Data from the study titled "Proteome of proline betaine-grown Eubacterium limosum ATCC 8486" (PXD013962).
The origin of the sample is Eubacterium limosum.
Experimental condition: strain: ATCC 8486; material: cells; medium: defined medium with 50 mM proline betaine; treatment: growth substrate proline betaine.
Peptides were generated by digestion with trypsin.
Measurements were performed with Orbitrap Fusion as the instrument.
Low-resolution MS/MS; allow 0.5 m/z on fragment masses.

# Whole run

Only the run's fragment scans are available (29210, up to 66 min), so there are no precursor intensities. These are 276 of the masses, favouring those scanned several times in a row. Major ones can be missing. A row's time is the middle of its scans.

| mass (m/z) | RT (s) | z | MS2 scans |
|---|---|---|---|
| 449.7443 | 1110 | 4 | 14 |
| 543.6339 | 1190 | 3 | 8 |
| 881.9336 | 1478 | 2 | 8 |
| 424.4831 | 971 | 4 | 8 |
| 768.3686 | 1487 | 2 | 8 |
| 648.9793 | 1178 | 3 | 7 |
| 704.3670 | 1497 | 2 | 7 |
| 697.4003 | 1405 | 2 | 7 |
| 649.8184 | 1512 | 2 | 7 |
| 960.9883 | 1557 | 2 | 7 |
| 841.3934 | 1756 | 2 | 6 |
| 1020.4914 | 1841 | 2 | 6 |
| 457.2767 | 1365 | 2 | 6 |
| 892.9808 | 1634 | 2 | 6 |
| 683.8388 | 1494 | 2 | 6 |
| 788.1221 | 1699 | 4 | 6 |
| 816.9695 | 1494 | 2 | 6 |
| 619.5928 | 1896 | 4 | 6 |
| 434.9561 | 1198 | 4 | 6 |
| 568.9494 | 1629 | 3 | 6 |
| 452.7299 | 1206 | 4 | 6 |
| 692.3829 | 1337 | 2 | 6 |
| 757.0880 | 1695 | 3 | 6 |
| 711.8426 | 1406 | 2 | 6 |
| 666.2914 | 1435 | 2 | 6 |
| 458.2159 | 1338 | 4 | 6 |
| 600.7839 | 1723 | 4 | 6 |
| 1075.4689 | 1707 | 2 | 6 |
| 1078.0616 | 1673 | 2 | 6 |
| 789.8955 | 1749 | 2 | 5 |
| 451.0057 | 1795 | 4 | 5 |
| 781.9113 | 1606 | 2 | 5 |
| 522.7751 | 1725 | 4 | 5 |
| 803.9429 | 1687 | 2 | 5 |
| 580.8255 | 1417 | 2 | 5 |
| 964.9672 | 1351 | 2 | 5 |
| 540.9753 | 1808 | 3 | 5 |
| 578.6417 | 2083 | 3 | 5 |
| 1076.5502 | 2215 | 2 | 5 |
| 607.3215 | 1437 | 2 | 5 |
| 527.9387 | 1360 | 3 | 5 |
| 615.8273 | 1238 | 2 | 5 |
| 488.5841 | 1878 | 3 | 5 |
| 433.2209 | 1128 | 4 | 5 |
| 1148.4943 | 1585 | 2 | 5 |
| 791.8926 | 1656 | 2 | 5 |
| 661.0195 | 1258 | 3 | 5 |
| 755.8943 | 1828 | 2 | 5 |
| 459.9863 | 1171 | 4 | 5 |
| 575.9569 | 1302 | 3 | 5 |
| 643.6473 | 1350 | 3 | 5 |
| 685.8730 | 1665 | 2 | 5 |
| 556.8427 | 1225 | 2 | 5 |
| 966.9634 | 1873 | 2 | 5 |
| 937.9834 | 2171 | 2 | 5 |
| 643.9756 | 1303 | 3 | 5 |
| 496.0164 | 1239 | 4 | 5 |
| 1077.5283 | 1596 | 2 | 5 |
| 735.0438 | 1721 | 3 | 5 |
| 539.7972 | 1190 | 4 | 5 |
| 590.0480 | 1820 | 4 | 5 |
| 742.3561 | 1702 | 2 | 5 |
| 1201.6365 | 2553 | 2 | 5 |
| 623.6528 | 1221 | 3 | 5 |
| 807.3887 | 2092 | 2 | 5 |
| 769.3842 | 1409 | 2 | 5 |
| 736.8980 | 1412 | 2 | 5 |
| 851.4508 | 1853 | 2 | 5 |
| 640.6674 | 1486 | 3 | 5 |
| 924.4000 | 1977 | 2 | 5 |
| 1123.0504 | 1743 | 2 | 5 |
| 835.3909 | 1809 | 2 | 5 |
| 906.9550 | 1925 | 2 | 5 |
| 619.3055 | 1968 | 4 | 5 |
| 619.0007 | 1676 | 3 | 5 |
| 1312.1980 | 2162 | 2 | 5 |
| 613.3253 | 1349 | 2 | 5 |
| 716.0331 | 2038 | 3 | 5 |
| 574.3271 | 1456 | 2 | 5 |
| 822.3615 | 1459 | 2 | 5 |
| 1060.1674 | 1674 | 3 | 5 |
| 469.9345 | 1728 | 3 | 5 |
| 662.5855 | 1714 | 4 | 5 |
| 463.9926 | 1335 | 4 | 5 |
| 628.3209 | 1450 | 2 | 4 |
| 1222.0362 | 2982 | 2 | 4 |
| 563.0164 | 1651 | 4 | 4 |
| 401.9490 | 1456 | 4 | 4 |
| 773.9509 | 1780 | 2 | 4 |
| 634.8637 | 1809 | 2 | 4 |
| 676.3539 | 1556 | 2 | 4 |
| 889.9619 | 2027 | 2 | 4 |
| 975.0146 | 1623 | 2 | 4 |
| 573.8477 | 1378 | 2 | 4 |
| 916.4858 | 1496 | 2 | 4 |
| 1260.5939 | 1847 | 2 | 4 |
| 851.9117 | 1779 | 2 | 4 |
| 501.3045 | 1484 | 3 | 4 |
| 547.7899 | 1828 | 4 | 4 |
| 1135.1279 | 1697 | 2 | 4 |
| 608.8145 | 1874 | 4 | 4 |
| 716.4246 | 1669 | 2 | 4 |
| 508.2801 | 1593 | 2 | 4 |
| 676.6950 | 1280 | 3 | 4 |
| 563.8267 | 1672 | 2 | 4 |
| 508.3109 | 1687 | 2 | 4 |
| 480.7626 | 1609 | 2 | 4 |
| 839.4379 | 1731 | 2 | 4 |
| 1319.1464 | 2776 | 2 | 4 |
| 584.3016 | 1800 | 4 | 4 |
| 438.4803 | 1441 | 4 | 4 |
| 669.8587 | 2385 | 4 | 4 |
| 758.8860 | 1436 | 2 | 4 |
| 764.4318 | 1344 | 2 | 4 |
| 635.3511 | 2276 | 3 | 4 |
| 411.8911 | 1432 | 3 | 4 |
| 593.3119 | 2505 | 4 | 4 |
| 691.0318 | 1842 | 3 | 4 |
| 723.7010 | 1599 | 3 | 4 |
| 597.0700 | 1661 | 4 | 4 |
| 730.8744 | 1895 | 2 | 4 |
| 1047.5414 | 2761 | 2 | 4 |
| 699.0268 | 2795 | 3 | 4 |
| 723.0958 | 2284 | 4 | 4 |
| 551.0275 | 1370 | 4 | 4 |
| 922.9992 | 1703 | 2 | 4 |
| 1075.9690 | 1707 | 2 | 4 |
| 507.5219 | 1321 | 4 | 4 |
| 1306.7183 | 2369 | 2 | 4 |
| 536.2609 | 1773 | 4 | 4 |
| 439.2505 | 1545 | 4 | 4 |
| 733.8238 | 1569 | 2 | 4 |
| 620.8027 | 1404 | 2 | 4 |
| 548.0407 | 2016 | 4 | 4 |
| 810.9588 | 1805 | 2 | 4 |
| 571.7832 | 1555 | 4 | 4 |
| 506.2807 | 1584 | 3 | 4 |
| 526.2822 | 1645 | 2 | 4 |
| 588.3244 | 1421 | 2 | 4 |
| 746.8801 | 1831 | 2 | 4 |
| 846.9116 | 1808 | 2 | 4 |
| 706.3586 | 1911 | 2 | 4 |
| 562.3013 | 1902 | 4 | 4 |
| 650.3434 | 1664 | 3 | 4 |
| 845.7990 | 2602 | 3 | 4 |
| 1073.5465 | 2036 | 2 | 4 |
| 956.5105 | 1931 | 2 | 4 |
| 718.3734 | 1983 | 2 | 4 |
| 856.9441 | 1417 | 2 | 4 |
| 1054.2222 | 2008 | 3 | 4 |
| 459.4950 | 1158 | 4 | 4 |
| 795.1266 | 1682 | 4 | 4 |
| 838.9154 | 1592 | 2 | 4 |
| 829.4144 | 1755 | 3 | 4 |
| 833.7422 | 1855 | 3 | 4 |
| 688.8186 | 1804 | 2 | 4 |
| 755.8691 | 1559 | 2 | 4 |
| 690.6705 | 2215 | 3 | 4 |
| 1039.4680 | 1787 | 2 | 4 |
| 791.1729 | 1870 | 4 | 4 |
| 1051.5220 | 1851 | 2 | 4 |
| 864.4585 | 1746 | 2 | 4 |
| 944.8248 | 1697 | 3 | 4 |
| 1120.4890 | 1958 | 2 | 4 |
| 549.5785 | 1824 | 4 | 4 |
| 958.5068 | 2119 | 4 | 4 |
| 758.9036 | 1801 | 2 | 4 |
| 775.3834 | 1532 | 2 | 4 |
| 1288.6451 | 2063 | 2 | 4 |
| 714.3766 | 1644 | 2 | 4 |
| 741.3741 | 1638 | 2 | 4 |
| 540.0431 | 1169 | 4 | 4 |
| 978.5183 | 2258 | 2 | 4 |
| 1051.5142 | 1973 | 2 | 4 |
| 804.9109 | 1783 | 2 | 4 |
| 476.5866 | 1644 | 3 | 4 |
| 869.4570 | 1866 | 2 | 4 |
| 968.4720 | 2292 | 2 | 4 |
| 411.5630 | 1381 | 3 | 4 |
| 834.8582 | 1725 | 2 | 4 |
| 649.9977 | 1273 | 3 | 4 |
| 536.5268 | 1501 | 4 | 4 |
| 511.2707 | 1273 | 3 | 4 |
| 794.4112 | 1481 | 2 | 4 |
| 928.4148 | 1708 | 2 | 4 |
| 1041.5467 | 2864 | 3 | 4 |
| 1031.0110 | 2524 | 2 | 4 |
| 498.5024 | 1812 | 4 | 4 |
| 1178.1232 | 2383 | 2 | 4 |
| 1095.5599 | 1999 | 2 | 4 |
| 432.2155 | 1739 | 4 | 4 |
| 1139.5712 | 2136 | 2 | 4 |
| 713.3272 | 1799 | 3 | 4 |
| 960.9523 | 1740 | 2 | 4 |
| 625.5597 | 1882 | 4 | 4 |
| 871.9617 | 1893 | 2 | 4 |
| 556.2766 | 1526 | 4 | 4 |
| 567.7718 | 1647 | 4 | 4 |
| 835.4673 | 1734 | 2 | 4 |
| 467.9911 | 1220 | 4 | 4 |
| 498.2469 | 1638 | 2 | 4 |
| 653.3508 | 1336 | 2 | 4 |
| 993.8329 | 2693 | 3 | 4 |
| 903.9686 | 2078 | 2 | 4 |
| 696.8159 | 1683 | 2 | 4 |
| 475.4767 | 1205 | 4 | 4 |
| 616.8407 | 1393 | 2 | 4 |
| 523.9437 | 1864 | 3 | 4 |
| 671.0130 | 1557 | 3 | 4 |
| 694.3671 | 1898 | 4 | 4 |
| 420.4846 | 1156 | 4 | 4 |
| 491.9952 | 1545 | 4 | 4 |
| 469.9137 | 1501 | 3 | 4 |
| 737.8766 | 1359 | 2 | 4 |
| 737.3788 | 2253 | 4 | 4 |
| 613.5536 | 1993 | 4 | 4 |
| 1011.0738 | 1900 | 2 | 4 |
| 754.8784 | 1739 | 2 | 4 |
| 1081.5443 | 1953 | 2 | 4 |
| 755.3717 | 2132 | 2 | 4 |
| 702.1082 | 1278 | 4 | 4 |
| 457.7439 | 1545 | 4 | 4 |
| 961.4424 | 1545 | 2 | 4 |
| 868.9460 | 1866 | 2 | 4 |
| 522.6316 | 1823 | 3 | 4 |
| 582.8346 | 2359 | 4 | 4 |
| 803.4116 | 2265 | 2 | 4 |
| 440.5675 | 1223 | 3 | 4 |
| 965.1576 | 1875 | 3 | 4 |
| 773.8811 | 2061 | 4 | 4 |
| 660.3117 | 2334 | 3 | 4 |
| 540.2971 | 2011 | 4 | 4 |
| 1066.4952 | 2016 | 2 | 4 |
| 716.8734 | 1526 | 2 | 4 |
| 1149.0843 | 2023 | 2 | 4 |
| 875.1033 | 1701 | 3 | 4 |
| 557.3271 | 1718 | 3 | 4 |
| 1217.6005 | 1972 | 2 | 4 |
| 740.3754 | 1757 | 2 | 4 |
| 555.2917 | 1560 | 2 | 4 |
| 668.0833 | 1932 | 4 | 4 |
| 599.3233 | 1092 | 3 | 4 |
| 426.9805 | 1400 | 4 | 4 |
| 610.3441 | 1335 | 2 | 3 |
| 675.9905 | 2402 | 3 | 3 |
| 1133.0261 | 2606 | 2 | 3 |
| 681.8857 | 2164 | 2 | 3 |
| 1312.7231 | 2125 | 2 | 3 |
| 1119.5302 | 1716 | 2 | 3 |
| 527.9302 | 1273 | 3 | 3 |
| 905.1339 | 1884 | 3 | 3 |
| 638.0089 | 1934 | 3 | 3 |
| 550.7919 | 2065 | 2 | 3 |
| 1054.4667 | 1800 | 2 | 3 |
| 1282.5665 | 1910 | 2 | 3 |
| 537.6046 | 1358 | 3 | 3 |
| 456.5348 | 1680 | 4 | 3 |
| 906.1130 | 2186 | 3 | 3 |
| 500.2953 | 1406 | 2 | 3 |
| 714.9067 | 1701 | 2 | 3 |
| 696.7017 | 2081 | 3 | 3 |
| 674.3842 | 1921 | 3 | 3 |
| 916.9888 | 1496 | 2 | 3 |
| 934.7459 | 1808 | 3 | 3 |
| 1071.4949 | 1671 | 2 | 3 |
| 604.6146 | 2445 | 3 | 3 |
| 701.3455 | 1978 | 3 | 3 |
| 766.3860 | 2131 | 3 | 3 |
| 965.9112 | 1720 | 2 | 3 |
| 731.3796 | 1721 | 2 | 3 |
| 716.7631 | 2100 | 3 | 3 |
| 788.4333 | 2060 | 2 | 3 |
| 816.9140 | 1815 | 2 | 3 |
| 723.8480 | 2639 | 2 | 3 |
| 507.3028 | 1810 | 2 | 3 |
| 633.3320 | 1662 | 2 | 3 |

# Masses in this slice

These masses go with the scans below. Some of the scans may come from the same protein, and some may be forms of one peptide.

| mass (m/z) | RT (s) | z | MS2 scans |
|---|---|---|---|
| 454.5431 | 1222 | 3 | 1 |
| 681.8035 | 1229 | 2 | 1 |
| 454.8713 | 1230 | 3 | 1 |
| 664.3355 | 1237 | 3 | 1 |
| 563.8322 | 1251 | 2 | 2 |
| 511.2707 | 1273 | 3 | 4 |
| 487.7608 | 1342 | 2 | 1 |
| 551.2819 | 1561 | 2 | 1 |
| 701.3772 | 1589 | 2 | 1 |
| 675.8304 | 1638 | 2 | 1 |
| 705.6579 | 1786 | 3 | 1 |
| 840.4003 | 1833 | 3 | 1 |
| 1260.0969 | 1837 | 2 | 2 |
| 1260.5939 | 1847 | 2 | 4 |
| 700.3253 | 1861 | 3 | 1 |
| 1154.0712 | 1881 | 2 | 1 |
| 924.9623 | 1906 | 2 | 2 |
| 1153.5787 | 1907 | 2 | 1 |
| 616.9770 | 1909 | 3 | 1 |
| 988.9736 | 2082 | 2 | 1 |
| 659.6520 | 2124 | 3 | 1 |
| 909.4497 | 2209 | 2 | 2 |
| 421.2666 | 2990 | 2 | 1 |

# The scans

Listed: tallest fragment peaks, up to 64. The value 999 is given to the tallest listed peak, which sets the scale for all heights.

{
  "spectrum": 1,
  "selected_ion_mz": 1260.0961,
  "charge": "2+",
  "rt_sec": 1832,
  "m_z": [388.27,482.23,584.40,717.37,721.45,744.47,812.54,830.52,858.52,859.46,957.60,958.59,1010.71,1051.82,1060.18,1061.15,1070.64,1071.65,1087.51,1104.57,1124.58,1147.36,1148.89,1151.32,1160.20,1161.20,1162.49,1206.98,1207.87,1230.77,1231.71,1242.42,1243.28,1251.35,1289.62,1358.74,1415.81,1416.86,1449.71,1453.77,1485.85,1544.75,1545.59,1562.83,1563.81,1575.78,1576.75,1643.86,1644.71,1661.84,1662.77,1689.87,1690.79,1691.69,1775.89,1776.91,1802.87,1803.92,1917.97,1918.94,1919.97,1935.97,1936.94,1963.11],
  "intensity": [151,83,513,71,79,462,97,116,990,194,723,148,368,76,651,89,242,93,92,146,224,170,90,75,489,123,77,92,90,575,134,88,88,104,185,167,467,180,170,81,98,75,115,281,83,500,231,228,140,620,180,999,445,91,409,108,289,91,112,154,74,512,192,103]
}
Best hit: SIAEVGC(cam)INC(cam)GQC(cam)IVNC(cam)PVGALK, 0.99
From: Ferredoxin (B2M23_11935, A0AAC9QUW4)
Peak annotations: 1689.87: y15, 858.52: y8, 957.60: y9, 1060.18: y19++, 1661.84: b15, 1230.77: y11, 584.40: y6, 1935.97: b17, 1575.78: y14, 1160.20: y21++, 1415.81: y13, 744.47: y7, 1690.79: y15 isotope, 1775.89: b16, 1010.71: y18++, 1802.87: y16, 1562.83: b14, 1070.64: y10, 1576.75: y14 isotope, 1643.86: b15-H2O, 1124.58: y20++, 859.46: y8 isotope, 1936.94: b17 isotope, 1289.62: b12, 1662.77: b15 isotope, 1416.86: y13 isotope, 1449.71: b13, 1358.74: y12, 1918.94: b17-NH3, 388.27: y4, 958.59: y9 isotope, 1104.57: b10, 1644.71: b15-H2O isotope, 1231.71: y11 isotope, 830.52: b8, 1917.97: b17-H2O, 1776.91: b16 isotope, 1251.35: precursor-H2O++, 1963.11: y17, 812.54: b8-H2O, 1071.65: y10 isotope, 1087.51: b10-NH3, 1803.92: y16 isotope, 1563.81: b14 isotope, 482.23: b5-H2O, 1151.32: y21-H2O++, 1544.75: b14-H2O, 1919.97: b17-NH3 isotope, 717.37: b7

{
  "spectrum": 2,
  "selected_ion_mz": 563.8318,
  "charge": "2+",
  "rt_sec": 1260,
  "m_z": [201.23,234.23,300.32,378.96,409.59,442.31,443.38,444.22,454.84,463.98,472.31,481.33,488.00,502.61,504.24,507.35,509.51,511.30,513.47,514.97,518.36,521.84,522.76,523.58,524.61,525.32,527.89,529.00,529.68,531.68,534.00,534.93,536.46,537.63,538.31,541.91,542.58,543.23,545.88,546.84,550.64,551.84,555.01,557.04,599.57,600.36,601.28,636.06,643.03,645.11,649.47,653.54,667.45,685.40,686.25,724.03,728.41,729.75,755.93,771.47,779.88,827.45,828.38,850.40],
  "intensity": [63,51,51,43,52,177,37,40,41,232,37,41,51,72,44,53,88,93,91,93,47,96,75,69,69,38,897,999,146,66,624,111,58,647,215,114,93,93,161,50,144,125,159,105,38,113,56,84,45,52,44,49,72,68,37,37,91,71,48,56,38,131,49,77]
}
Best hit: TVVVQSAPAVR, 0.90
From: Ferredoxin (B2M23_11935, A0AAC9QUW4)
Peak annotations: 463.98: y9++, 442.31: y4, 555.01: precursor-H2O++, 827.45: y8, 600.36: y6, 728.41: y7, 513.47: y5 or y10++, 667.45: b7-H2O, 685.40: b7, 201.23: b2, 601.28: y6 isotope, 300.32: b3, 828.38: y8 isotope, 686.25: b7 isotope, 443.38: y4 isotope

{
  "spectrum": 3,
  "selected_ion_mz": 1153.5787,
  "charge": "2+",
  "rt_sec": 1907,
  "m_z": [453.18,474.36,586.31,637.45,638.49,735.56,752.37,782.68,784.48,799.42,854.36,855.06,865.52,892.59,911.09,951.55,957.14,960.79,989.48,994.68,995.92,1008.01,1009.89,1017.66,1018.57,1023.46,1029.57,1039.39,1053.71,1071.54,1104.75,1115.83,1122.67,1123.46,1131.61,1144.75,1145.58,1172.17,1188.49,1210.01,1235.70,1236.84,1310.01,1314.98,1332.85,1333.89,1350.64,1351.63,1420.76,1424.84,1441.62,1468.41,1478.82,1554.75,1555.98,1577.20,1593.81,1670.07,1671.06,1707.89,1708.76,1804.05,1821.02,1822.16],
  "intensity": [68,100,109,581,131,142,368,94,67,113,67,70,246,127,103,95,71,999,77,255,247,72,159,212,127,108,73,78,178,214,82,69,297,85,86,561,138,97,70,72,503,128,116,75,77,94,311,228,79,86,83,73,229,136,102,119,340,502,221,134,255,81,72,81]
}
Best hit: TVADVLNDKDIQEIDYEAVR, 0.99
From: Ferredoxin (B2M23_11935, A0AAC9QUW4)
Peak annotations: 960.79: y16++, 637.45: y5, 1144.75: precursor-H2O++, 1235.70: y10, 1670.07: b15, 752.37: y6, 1593.81: y13, 1350.64: y11, 1122.67: y9, 994.68: y8, 865.52: y7, 1478.82: y12, 1351.63: y11 isotope, 1671.06: b15 isotope, 1071.54: b10, 1053.71: y18++ or b10-H2O, 1554.75: b14, 1707.89: y14, 638.49: y5 isotope, 1236.84: y10 isotope, 911.09: y15++, 474.36: y4, 951.55: y16-H2O++, 1424.84: b13-NH3, 1441.62: b13, 1822.16: y15 isotope, 1332.85: y11-H2O, 1821.02: y15, 854.36: y14++

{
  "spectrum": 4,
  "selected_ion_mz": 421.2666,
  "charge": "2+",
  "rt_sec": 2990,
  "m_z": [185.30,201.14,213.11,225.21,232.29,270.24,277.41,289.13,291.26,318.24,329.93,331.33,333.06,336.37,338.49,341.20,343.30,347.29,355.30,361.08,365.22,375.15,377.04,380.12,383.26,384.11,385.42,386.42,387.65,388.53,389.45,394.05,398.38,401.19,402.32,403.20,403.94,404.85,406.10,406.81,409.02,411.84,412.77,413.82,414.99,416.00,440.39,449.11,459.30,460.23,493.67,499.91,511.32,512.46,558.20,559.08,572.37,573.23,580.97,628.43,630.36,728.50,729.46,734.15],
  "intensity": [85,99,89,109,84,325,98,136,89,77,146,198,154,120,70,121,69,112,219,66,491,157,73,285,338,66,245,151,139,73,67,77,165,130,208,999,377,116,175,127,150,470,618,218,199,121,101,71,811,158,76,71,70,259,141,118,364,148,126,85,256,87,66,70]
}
Best hit: IGVLGAVGR, 0.99
From: Ferredoxin (B2M23_11935, A0AAC9QUW4)
Peak annotations: 459.30: y5, 365.22: y8++ or b4-H2O, 411.84: precursor-H2O++, 572.37: y6, 383.26: b4, 270.24: b3, 402.32: y4, 331.33: y3, 460.23: y5 isotope, 573.23: y6 isotope, 336.37: y7++, 440.39: b5, 728.50: y8, 232.29: y2, 511.32: b6, 384.11: b4 isotope

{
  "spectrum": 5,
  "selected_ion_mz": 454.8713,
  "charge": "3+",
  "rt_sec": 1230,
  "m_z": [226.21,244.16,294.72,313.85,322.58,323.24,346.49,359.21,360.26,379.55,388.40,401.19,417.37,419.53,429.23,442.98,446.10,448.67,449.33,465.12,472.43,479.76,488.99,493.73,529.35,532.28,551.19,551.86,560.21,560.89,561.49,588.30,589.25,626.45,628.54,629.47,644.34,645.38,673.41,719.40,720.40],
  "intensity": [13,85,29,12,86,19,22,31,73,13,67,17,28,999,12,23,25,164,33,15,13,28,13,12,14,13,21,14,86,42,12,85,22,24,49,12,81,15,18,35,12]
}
Best hit: SHYAEMN(deam)GIDPK, 0.98
From: Ferredoxin (B2M23_11935, A0AAC9QUW4)
Peak annotations: 322.58: y6++, 560.21: b10++, 588.30: b5, 244.16: y2, 644.34: y6, 388.40: y7++, 719.40: b6, 359.21: y3, 294.72: b5++, 446.10: b8++, 589.25: b5 isotope, 645.38: y6 isotope, 720.40: b6 isotope

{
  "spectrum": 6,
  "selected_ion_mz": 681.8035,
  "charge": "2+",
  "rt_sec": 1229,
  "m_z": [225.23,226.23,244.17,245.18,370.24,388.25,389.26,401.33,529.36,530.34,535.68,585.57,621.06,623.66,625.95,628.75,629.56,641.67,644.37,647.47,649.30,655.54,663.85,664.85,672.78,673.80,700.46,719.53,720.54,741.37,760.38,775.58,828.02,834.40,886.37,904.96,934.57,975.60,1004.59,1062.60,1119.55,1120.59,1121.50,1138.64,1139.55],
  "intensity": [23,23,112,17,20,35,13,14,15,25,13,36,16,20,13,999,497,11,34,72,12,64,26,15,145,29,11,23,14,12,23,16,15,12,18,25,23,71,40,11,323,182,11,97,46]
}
The same neutral mass as scan 5, in a different charge state and at about the same time. Recurring here: that scan's b6, y2 and y6.
Best hit: SHYAEMN(deam)GIDPK, 0.98
From: Ferredoxin (B2M23_11935, A0AAC9QUW4)
Peak annotations: 1119.55: b10, 672.78: precursor-H2O++, 244.17: y2, 1138.64: y10, 975.60: y9, 1139.55: y10 isotope, 1004.59: b9, 388.25: b3, 644.37: y6, 719.53: b6, 226.23: y2-H2O, 225.23: b2, 720.54: b6 isotope, 389.26: b3 isotope, 834.40: b7

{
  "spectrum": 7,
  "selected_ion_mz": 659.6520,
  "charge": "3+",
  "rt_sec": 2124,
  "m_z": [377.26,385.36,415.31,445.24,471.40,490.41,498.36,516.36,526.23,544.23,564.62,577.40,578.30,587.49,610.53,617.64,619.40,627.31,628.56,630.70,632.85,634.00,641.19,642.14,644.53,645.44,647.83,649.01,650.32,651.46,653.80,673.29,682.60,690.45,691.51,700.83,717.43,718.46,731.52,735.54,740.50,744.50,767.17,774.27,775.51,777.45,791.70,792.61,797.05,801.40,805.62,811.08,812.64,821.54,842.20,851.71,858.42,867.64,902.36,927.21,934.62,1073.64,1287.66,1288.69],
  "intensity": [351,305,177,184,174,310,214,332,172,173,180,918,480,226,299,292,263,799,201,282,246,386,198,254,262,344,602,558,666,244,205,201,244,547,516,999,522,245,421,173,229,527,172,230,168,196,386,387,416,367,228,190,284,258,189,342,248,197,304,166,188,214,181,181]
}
Best hit: DELSVDGNQDVDISITTR, 0.90
From: Ferredoxin (B2M23_11935, A0AAC9QUW4)
Peak annotations: 700.83: b13++, 577.40: y5, 690.45: y6, 744.50: b14++, 717.43: y13++, 377.26: y3, 851.71: b16++, 490.41: y4, 902.36: b17++, 644.53: b12++, 805.62: y7, 1073.64: b10, 653.80: precursor-H2O+++, 445.24: b4, 1287.66: b12, 1288.69: b12 isotope, 544.23: b5, 735.54: b14-H2O++, 767.17: y14++, 526.23: b5-H2O

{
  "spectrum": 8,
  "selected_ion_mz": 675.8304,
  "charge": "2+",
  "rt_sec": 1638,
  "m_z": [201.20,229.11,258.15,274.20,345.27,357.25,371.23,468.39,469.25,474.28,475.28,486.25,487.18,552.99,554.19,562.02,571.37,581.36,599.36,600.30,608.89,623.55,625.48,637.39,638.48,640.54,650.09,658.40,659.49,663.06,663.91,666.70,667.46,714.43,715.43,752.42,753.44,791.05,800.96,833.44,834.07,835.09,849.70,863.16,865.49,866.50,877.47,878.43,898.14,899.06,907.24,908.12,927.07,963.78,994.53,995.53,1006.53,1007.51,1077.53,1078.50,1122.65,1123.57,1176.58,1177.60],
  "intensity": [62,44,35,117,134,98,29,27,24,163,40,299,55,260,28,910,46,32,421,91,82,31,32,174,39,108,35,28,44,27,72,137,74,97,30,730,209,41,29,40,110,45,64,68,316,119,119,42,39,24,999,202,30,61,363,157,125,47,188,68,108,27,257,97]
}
Relative to scan 3, this peptide measures about 955.50 Da lighter. Recurring here: that scan's y4, y5, y6, y7, y8 and y9. Moved by the same mass: scan 3's b13 to 486.25 (b4 here), b14 to 599.36 (b5 here), b15 to 714.43 (b6 here).
Best hit: DIQEIDYEAVR, 0.99
From: Ferredoxin (B2M23_11935, A0AAC9QUW4)
Peak annotations: 562.02: y9++, 752.42: y6, 599.36: b5, 994.53: y8, 865.49: y7, 486.25: b4, 552.99: y9-H2O++, 1176.58: b10, 753.44: y6 isotope, 1077.53: b9, 637.39: y5, 474.28: y4, 995.53: y8 isotope, 666.70: precursor-H2O++, 345.27: y3, 1006.53: b8, 866.50: y7 isotope, 877.47: b7, 274.20: y2, 1122.65: y9, 357.25: b3, 714.43: b6, 1177.60: b10 isotope, 600.30: b5 isotope, 1078.50: b9 isotope, 201.20: a2, 487.18: b4 isotope, 1007.51: b8 isotope, 571.37: a5, 229.11: b2, 878.43: b7 isotope, 475.28: y4 isotope, 638.48: y5 isotope, 581.36: b5-H2O, 715.43: b6 isotope, 1123.57: y9 isotope, 468.39: b4-H2O

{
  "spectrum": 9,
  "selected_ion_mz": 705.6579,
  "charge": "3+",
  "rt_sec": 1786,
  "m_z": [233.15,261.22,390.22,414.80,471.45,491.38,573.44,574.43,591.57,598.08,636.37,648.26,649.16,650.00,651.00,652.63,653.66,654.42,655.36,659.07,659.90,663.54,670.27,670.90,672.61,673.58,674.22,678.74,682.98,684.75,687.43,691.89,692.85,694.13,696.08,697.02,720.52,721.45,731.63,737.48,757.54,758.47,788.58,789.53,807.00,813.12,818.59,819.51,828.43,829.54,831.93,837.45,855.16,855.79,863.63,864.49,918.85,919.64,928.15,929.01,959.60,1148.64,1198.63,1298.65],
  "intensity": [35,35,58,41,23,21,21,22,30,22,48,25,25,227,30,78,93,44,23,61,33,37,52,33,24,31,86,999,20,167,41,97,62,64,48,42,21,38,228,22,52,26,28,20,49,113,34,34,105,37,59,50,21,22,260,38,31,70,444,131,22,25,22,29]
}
Best hit: M(ox)IETYYPEMIPHLSSC(cam)K, 0.99
From: Ferredoxin (B2M23_11935, A0AAC9QUW4)
Peak annotations: 928.15: y15++, 863.63: y14++, 731.63: y12++ or y6, 650.00: y11++, 813.12: y13++, 828.43: y7, 390.22: b3, 829.54: y7 isotope, 261.22: b2, 233.15: a2, 1298.65: y11, 471.45: y8++, 491.38: b4

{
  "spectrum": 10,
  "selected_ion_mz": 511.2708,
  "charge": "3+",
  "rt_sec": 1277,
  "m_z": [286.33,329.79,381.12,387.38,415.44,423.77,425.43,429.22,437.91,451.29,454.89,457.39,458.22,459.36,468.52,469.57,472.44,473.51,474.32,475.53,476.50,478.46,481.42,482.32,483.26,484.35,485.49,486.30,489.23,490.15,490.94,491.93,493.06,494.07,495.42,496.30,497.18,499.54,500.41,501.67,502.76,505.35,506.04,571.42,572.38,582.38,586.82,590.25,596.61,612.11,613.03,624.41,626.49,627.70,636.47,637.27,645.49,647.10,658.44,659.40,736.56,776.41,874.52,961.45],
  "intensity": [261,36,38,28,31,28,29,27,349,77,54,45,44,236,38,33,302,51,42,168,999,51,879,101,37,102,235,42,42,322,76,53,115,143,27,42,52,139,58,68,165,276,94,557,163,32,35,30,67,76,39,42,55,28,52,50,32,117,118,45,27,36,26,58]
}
Best hit: SGHHIDNLSPSIVR, 0.99
From: Ferredoxin (B2M23_11935, A0AAC9QUW4)
Peak annotations: 481.42: b9++, 571.42: y5, 437.91: b8++, 472.44: b9-H2O++, 505.35: precursor-H2O+++, 286.33: y5++ or b8-H2O+++, 572.38: y5 isotope, 658.44: y6, 647.10: b6, 961.45: b9, 659.40: y6 isotope, 387.38: y3, 874.52: b8

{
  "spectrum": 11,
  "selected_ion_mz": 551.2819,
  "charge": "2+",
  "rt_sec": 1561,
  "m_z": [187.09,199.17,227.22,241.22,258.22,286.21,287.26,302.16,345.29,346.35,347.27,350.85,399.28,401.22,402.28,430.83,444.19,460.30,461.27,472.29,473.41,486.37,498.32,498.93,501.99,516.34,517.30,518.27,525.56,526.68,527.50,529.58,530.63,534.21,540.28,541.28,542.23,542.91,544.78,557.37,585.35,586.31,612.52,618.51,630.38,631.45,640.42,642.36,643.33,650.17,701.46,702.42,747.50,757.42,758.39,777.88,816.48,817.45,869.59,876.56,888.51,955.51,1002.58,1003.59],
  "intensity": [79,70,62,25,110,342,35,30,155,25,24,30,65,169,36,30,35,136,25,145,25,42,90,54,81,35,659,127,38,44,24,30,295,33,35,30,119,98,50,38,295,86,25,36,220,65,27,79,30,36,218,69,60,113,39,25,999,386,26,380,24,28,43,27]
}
Best hit: VWDALGDPTK, 0.99
From: Ferredoxin (B2M23_11935, A0AAC9QUW4)
Peak annotations: 816.48: y8, 517.30: y5, 817.45: y8 isotope, 286.21: b2, 585.35: b5, 630.38: y6, 701.46: y7, 401.22: b3, 345.29: y3, 472.29: b4, 460.30: y4, 518.27: y5 isotope, 542.23: precursor-H2O++, 757.42: b7, 258.22: a2, 586.31: b5 isotope, 501.99: y9++, 642.36: b6, 702.42: y7 isotope, 631.45: y6 isotope, 1002.58: y9, 758.39: b7 isotope, 557.37: a5, 402.28: b3 isotope, 444.19: a4, 643.33: b6 isotope, 955.51: b9, 1003.59: y9 isotope, 473.41: b4 isotope, 461.27: y4 isotope

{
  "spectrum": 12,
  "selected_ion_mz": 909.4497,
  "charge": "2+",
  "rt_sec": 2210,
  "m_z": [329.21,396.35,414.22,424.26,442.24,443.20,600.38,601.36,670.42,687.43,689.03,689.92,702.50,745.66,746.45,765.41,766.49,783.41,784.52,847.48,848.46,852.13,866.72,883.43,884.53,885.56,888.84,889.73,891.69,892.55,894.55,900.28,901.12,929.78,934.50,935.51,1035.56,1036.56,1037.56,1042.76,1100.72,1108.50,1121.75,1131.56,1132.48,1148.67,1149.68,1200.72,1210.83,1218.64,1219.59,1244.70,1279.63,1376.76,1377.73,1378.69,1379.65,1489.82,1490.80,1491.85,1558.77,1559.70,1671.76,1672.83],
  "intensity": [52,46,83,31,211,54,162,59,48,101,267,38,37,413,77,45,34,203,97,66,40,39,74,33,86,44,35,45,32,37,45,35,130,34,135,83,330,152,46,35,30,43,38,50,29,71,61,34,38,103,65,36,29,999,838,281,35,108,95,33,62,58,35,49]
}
Best hit: N(deam)GGVLPMITSC(cam)SPGWIK, 0.98
From: Ferredoxin (B2M23_11935, A0AAC9QUW4)
Peak annotations: 1376.76: y12, 1377.73: y12 isotope, 745.66: y13++, 1035.56: y9, 689.03: y12++, 442.24: b5, 783.41: b8, 600.38: y5, 1036.56: y9 isotope, 934.50: y8, 1489.82: y13, 1218.64: b12, 687.43: y6, 784.52: b8 isotope, 1490.80: y13 isotope, 884.53: b9, 414.22: a5, 935.51: y8 isotope, 1148.67: y10, 847.48: y7, 1219.59: b12 isotope, 1558.77: b15, 1149.68: y10 isotope, 601.36: y5 isotope, 1559.70: b15 isotope, 443.20: b5 isotope, 329.21: b4, 765.41: b8-H2O, 885.56: b9 isotope, 848.46: y7 isotope, 852.13: y16++, 1671.76: b16, 1200.72: b12-H2O, 424.26: b5-H2O, 1279.63: y11

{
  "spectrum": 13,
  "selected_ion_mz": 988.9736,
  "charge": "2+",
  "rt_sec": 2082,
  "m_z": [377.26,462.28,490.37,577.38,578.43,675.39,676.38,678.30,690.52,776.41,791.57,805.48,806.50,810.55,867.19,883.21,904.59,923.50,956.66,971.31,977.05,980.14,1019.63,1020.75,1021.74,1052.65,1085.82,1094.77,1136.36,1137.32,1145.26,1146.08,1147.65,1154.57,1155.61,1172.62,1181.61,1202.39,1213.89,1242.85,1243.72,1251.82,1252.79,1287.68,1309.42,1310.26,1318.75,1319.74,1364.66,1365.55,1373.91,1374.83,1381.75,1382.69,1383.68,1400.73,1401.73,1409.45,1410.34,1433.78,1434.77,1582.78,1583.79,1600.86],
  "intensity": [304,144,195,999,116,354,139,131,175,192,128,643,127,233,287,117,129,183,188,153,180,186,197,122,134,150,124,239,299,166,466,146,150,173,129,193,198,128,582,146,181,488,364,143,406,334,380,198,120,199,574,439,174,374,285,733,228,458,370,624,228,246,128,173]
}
Same neutral mass as scan 7, at another charge. Recurring here: that scan's b12, y3, y4, y5, y6 and y7.
Best hit: DELSVDGNQDVDISITTR, 0.99
From: Ferredoxin (B2M23_11935, A0AAC9QUW4)
Peak annotations: 577.38: y5, 1400.73: b13, 805.48: y7, 1433.78: y13, 1318.75: y12, 1382.69: b13-H2O, 377.26: y3, 867.19: y16++, 1582.78: b15-H2O, 810.55: y15++, 1401.73: b13 isotope, 1434.77: y13 isotope, 1319.74: y12 isotope, 1019.63: y9, 490.37: y4, 1172.62: b11, 980.14: precursor-H2O++, 1243.72: y11-H2O, 690.52: y6, 1154.57: b11-H2O, 1600.86: b15, 1147.65: y10, 1287.68: b12, 1155.61: b11-H2O isotope, 904.59: y8, 806.50: y7 isotope, 1020.75: y9 isotope, 578.43: y5 isotope

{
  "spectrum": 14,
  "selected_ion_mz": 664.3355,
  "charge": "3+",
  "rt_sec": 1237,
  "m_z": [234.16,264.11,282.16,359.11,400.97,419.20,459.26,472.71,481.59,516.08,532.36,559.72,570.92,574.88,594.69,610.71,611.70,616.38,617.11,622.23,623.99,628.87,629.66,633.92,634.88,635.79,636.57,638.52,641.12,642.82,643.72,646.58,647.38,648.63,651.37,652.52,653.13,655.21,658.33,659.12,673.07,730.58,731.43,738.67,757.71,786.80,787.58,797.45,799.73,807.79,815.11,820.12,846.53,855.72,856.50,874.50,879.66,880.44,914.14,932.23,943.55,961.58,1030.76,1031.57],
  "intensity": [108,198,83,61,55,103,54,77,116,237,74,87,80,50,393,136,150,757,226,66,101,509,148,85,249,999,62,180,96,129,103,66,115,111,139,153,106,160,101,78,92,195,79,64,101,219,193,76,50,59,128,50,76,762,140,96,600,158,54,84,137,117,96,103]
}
Compared with scan 10, the neutral mass is about 459.19 Da heavier. The peaks in common include scan 10's b6, b8 and b9.
Best hit: SGHHIDNLSPSIVRDESK, 0.99
From: Ferredoxin (B2M23_11935, A0AAC9QUW4)
Peak annotations: 635.79: y17+++, 855.72: y15++, 879.66: b16++, 516.08: y9++, 786.80: y14++, 264.11: b3-H2O, 730.58: y13++, 815.11: b15++, 961.58: b9, 647.38: b6, 234.16: y2, 419.20: b4, 757.71: b14++, 874.50: b8, 673.07: y12++, 559.72: y10++, 282.16: b3, 570.92: y15+++, 532.36: b5, 914.14: b17-H2O++

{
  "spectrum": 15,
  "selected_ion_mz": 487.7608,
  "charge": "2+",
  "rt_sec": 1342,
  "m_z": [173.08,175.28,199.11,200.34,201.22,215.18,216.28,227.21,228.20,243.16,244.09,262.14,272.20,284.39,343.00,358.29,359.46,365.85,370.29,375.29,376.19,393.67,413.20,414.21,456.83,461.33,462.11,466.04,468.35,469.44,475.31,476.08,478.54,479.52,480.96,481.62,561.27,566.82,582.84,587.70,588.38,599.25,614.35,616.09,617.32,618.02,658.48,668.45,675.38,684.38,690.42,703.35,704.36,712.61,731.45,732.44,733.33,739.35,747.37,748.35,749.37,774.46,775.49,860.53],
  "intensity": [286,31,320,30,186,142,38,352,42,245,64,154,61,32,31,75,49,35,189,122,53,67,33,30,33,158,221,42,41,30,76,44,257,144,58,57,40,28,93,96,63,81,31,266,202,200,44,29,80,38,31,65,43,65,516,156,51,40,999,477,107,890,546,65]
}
Best hit: TVADVLNDK, 0.98
From: Ferredoxin (B2M23_11935, A0AAC9QUW4)
Peak annotations: 774.46: y7, 775.49: y7 isotope, 173.08: a2, 201.22: b2, 262.14: y2, 599.25: b6, 358.29: y3-H2O, 703.35: y6, 588.38: y5, 272.20: b3, 468.35: b5-H2O

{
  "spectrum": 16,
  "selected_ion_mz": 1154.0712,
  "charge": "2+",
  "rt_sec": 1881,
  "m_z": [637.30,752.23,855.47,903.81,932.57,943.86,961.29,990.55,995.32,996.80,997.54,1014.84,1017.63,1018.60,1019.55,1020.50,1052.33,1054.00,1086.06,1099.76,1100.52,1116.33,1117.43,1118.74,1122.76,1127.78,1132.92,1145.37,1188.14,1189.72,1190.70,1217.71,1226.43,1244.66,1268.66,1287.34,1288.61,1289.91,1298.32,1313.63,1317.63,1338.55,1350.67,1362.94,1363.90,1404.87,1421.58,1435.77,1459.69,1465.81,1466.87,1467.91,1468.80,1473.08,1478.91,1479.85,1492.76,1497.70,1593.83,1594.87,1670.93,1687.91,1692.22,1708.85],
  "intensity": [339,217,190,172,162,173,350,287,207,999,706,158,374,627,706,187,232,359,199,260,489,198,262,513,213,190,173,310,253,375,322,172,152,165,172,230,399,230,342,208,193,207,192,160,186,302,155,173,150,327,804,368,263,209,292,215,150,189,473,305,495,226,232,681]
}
Compared with scan 3, the neutral mass is about 0.99 Da heavier. Recurring here: scan 3's y5, y6, y9, y11, y12, y13 and y16++.
Best hit: TVADVLN(deam)DKDIQEIDYEAVR, 0.95
From: Ferredoxin (B2M23_11935, A0AAC9QUW4)
Peak annotations: 1708.85: y14, 1018.60: y17++, 1670.93: b15, 1593.83: y13, 1017.63: b18++, 1054.00: y18++, 961.29: y16++, 637.30: y5, 1145.37: precursor-H2O++, 1594.87: y13 isotope, 1478.91: y12, 752.23: y6, 1479.85: y12 isotope, 1122.76: y9, 1313.63: b12, 1350.67: y11, 1217.71: y10-H2O

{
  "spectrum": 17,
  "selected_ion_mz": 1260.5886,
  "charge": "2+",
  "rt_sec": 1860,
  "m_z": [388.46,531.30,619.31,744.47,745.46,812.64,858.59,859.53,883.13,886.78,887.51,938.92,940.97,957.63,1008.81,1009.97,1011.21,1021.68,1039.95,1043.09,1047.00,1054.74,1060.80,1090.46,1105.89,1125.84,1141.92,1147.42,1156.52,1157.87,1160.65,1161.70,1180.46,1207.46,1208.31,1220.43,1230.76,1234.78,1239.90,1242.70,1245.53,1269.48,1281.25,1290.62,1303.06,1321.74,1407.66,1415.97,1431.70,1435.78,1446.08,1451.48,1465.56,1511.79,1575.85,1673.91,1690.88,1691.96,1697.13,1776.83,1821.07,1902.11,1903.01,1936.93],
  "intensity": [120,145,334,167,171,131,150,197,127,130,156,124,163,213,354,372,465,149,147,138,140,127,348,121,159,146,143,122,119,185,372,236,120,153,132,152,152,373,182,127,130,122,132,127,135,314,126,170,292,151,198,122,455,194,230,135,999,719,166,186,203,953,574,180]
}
Against scan 1, this peptide measures about 0.99 Da heavier. The peaks in common include scan 1's y4, y7, y8, y9, y11, y14 and y21++.
Best hit: SIAEVGC(cam)IN(deam)C(cam)GQC(cam)IVNC(cam)PVGALK, 0.98
From: Ferredoxin (B2M23_11935, A0AAC9QUW4)
Peak annotations: 1690.88: y15, 1691.96: y15 isotope, 1011.21: y18++, 1160.65: y21++, 1060.80: y19++, 1575.85: y14, 957.63: y9, 1776.83: b16, 1936.93: b17, 744.47: y7, 1230.76: y11, 858.59: y8, 1673.91: y15-NH3, 812.64: b8-H2O, 1290.62: b12, 388.46: y4

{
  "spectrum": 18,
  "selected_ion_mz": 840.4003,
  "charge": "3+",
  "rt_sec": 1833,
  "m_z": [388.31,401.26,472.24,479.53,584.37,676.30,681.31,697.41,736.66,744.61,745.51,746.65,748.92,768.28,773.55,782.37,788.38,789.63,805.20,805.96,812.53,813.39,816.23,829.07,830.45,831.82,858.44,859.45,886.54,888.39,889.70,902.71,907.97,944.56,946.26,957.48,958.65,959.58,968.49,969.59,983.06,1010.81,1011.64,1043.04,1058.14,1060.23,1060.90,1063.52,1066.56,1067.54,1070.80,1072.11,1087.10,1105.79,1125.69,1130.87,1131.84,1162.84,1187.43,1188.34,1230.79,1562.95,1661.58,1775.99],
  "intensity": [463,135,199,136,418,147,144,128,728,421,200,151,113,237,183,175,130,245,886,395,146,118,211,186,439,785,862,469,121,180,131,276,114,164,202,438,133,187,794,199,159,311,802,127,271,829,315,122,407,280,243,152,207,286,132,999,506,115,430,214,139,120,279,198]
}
The same neutral mass as scan 1, at another charge and at about the same time. Recurring here: that scan's b8, y4, y6, y8, y9, y18++ and y19++.
Best hit: SIAEVGC(cam)INC(cam)GQC(cam)IVNC(cam)PVGALK, 0.99
From: Ferredoxin (B2M23_11935, A0AAC9QUW4)
Peak annotations: 1130.87: b21++, 858.44: y8, 1060.23: y19++, 968.49: b17++, 831.82: b15++, 859.45: y8 isotope, 388.31: y4, 830.45: b8, 957.48: y9, 1187.43: b22++, 584.37: y6, 1066.56: b19++, 1010.81: y18++, 472.24: a5, 959.58: b17-H2O++, 888.39: b16++, 944.56: b9, 479.53: y9++, 401.26: b4, 958.65: y9 isotope, 788.38: y14++

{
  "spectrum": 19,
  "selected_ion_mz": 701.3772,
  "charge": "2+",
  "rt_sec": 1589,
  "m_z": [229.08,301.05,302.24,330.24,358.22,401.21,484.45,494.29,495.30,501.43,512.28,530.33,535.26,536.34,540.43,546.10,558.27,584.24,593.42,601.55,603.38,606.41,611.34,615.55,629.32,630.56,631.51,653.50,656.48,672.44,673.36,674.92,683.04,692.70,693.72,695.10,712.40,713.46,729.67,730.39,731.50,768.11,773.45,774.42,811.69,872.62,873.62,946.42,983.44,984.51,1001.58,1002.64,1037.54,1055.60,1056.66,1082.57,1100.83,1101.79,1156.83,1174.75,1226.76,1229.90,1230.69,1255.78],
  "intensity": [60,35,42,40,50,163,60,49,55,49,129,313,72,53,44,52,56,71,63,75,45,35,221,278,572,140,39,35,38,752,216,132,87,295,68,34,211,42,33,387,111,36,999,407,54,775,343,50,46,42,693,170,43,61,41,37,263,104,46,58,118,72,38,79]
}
Best hit: TAEVEVTPDLTVK, 0.99
From: Ferredoxin (B2M23_11935, A0AAC9QUW4)
Peak annotations: 773.45: y7, 872.62: y8, 672.44: y6, 1001.58: y9, 629.32: b6, 774.42: y7 isotope, 730.39: b7, 873.62: y8 isotope, 530.33: b5, 692.70: precursor-H2O++, 615.55: y11++, 1100.83: y10, 611.34: b6-H2O, 673.36: y6 isotope, 712.40: b7-H2O, 1002.64: y9 isotope, 401.21: b4, 512.28: b5-H2O, 731.50: b7 isotope, 1101.79: y10 isotope, 1255.78: b12, 1055.60: b10, 558.27: y5-NH3, 501.43: y9++, 1037.54: b10-H2O, 302.24: b3, 713.46: b7-H2O isotope, 1056.66: b10 isotope, 330.24: y3-NH3, 1082.57: y10-H2O

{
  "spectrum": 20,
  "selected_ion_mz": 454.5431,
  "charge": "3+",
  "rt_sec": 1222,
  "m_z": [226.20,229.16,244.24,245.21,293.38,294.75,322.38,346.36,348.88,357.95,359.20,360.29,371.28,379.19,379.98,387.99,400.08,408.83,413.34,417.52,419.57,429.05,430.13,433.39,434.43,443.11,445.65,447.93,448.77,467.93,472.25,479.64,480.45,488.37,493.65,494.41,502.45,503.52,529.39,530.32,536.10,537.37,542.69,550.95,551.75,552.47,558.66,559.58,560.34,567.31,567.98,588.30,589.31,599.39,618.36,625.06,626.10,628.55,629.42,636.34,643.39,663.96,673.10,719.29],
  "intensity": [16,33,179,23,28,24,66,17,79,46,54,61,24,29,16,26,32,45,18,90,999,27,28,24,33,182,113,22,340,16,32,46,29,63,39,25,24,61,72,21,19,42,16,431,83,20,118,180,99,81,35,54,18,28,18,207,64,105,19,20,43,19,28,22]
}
Relative to scan 5, the neutral mass is about 0.98 Da lighter. Shared peaks include that scan's b5, b6, b8++, y2 and y3.
Best hit: SHYAEMNGIDPK, 0.99
From: Ferredoxin (B2M23_11935, A0AAC9QUW4)
Peak annotations: 550.95: b10-H2O++, 448.77: precursor-H2O+++, 244.24: y2, 445.65: b8++, 417.52: b7++, 529.39: y5, 359.20: y3, 588.30: b5, 643.39: y6, 472.25: y4, 719.29: b6, 530.32: y5 isotope, 589.31: b5 isotope

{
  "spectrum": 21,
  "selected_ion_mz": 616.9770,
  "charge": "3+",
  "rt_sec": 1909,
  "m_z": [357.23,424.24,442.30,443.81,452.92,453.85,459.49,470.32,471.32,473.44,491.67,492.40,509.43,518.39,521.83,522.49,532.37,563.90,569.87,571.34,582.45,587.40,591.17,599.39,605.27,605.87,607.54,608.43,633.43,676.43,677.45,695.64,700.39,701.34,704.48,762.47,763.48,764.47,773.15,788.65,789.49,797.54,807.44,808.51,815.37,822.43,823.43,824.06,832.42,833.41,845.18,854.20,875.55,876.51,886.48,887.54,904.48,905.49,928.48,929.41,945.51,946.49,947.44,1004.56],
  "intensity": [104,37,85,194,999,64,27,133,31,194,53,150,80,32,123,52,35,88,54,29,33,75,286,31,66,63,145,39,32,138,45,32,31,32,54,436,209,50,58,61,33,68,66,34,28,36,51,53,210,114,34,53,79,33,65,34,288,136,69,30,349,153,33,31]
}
Best hit: AALGEEFNLPMGTNVTGK, 0.99
From: Ferredoxin (B2M23_11935, A0AAC9QUW4)
Peak annotations: 452.92: y9++, 945.51: b9, 904.48: y9, 832.42: b8, 473.44: b9++, 443.81: y9-H2O++, 946.49: b9 isotope, 676.43: y7, 905.49: y9 isotope, 521.83: b10++, 833.41: b8 isotope, 442.30: b5, 509.43: y10++, 797.54: y15++, 807.44: y8, 704.48: y13++, 823.43: b16++, 677.45: y7 isotope, 424.24: b5-H2O, 808.51: y8 isotope, 518.39: y5, 700.39: b7-H2O, 571.34: b6, 815.37: b8-NH3

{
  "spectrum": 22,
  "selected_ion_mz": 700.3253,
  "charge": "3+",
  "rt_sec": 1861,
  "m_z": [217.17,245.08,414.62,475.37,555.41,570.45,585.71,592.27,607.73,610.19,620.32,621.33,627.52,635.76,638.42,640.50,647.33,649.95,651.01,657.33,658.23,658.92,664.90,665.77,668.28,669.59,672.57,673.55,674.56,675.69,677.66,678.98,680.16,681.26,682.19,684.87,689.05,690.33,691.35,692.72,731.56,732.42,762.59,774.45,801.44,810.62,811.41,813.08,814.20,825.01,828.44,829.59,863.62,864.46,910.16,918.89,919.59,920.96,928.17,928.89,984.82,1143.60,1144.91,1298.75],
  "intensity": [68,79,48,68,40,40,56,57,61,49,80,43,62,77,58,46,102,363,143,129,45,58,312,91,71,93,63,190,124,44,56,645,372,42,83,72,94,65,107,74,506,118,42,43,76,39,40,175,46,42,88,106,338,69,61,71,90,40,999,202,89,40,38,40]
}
Compared with scan 9, the neutral mass is about 16.00 Da lighter. The peaks in common include scan 9's y7, y11, y11++, y13++, y14++ and y15++. Moved by the same mass: scan 9's b2 to 245.08, b4 to 475.37.
Best hit: MIETYYPEMIPHLSSC(cam)K, 0.99
From: Ferredoxin (B2M23_11935, A0AAC9QUW4)
Peak annotations: 928.17: y15++, 731.56: y12++ or y6, 649.95: y11++, 863.62: y14++, 813.08: y13++, 984.82: y16++, 828.44: y7, 620.32: b5-H2O, 245.08: b2, 801.44: b6, 684.87: b11++, 217.17: a2, 475.37: b4, 638.42: b5, 621.33: b5-H2O isotope, 811.41: y7-NH3, 1298.75: y11

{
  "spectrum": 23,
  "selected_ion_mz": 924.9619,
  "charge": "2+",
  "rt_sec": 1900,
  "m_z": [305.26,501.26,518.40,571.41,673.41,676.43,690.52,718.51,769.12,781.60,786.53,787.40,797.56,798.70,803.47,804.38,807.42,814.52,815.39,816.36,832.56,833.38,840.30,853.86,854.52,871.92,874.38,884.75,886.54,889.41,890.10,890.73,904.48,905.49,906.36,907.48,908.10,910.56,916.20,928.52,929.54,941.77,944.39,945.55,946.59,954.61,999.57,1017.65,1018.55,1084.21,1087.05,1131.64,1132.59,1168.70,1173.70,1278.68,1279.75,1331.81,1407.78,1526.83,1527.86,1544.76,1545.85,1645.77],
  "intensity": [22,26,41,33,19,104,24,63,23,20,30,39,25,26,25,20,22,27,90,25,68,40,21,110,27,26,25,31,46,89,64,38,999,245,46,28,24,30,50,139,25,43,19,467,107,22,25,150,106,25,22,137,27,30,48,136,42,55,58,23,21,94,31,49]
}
The same neutral mass as scan 21, in a different charge state and at about the same time. Shared peaks include that scan's b6, b8, b9, y5, y7, y8, y9 and y15++.
Best hit: AALGEEFNLPMGTNVTGK, 0.99
From: Ferredoxin (B2M23_11935, A0AAC9QUW4)
Peak annotations: 904.48: y9, 945.55: b9, 905.49: y9 isotope, 1017.65: y10, 928.52: b9-NH3, 1131.64: y11, 1278.68: y12, 853.86: y16++, 946.59: b9 isotope, 1018.55: y10 isotope, 676.43: y7, 1544.76: b15, 815.39: b8-NH3, 889.41: y17++, 832.56: b8, 718.51: b7, 1407.78: y13, 1331.81: b13, 916.20: precursor-H2O++, 1645.77: b16, 1173.70: b11, 886.54: y9-H2O, 1279.75: y12 isotope, 518.40: y5, 833.38: b8 isotope, 571.41: b6, 1545.85: b15 isotope, 814.52: b8-H2O, 1132.59: y11 isotope, 501.26: y5-NH3, 797.56: y15++, 929.54: b9-NH3 isotope, 816.36: b8-NH3 isotope, 999.57: y10-H2O, 690.52: a7, 769.12: y14++, 1526.83: b15-H2O, 807.42: y8, 305.26: y3

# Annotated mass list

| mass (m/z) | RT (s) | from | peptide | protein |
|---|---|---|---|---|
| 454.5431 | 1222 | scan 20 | SHYAEMNGIDPK | Ferredoxin (A0AAC9QUW4) |
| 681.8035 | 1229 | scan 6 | SHYAEMN(deam)GIDPK | Ferredoxin (A0AAC9QUW4) |
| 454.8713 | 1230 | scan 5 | SHYAEMN(deam)GIDPK | Ferredoxin (A0AAC9QUW4) |
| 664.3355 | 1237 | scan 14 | SGHHIDNLSPSIVRDESK | Ferredoxin (A0AAC9QUW4) |
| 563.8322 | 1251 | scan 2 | TVVVQSAPAVR | Ferredoxin (A0AAC9QUW4) |
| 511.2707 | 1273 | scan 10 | SGHHIDNLSPSIVR | Ferredoxin (A0AAC9QUW4) |
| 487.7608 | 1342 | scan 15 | TVADVLNDK | Ferredoxin (A0AAC9QUW4) |
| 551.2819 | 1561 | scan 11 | VWDALGDPTK | Ferredoxin (A0AAC9QUW4) |
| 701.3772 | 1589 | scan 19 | TAEVEVTPDLTVK | Ferredoxin (A0AAC9QUW4) |
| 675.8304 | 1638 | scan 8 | DIQEIDYEAVR | Ferredoxin (A0AAC9QUW4) |
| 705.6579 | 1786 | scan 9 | M(ox)IETYYPEMIPHLSSC(cam)K | Ferredoxin (A0AAC9QUW4) |
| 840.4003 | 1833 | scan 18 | SIAEVGC(cam)INC(cam)GQC(cam)IVNC(cam)PVGALK | Ferredoxin (A0AAC9QUW4) |
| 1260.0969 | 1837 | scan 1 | SIAEVGC(cam)INC(cam)GQC(cam)IVNC(cam)PVGALK | Ferredoxin (A0AAC9QUW4) |
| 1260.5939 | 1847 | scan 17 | SIAEVGC(cam)IN(deam)C(cam)GQC(cam)IVNC(cam)PVGALK | Ferredoxin (A0AAC9QUW4) |
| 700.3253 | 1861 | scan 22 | MIETYYPEMIPHLSSC(cam)K | Ferredoxin (A0AAC9QUW4) |
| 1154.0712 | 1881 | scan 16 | TVADVLN(deam)DKDIQEIDYEAVR | Ferredoxin (A0AAC9QUW4) |
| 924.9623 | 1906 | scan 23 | AALGEEFNLPMGTNVTGK | Ferredoxin (A0AAC9QUW4) |
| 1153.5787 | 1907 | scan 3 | TVADVLNDKDIQEIDYEAVR | Ferredoxin (A0AAC9QUW4) |
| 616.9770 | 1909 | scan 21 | AALGEEFNLPMGTNVTGK | Ferredoxin (A0AAC9QUW4) |
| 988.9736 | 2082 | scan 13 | DELSVDGNQDVDISITTR | Ferredoxin (A0AAC9QUW4) |
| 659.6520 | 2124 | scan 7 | DELSVDGNQDVDISITTR | Ferredoxin (A0AAC9QUW4) |
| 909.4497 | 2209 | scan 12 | N(deam)GGVLPMITSC(cam)SPGWIK | Ferredoxin (A0AAC9QUW4) |
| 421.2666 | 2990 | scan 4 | IGVLGAVGR | Ferredoxin (A0AAC9QUW4) |

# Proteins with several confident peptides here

- Scans 1, 2, 3, 4, 5, 6, 7, 8, 9, 10, 11, 12, 13, 14, 15, 16, 17, 18, 19, 20, 21, 22 and 23: 15 peptides of Ferredoxin (B2M23_11935, A0AAC9QUW4). These scans cover residues 132-149, 166-174, 187-209, 217-255, 292-325, 337-348, 368-385, 433-452 and 459-471 of its 583 residues.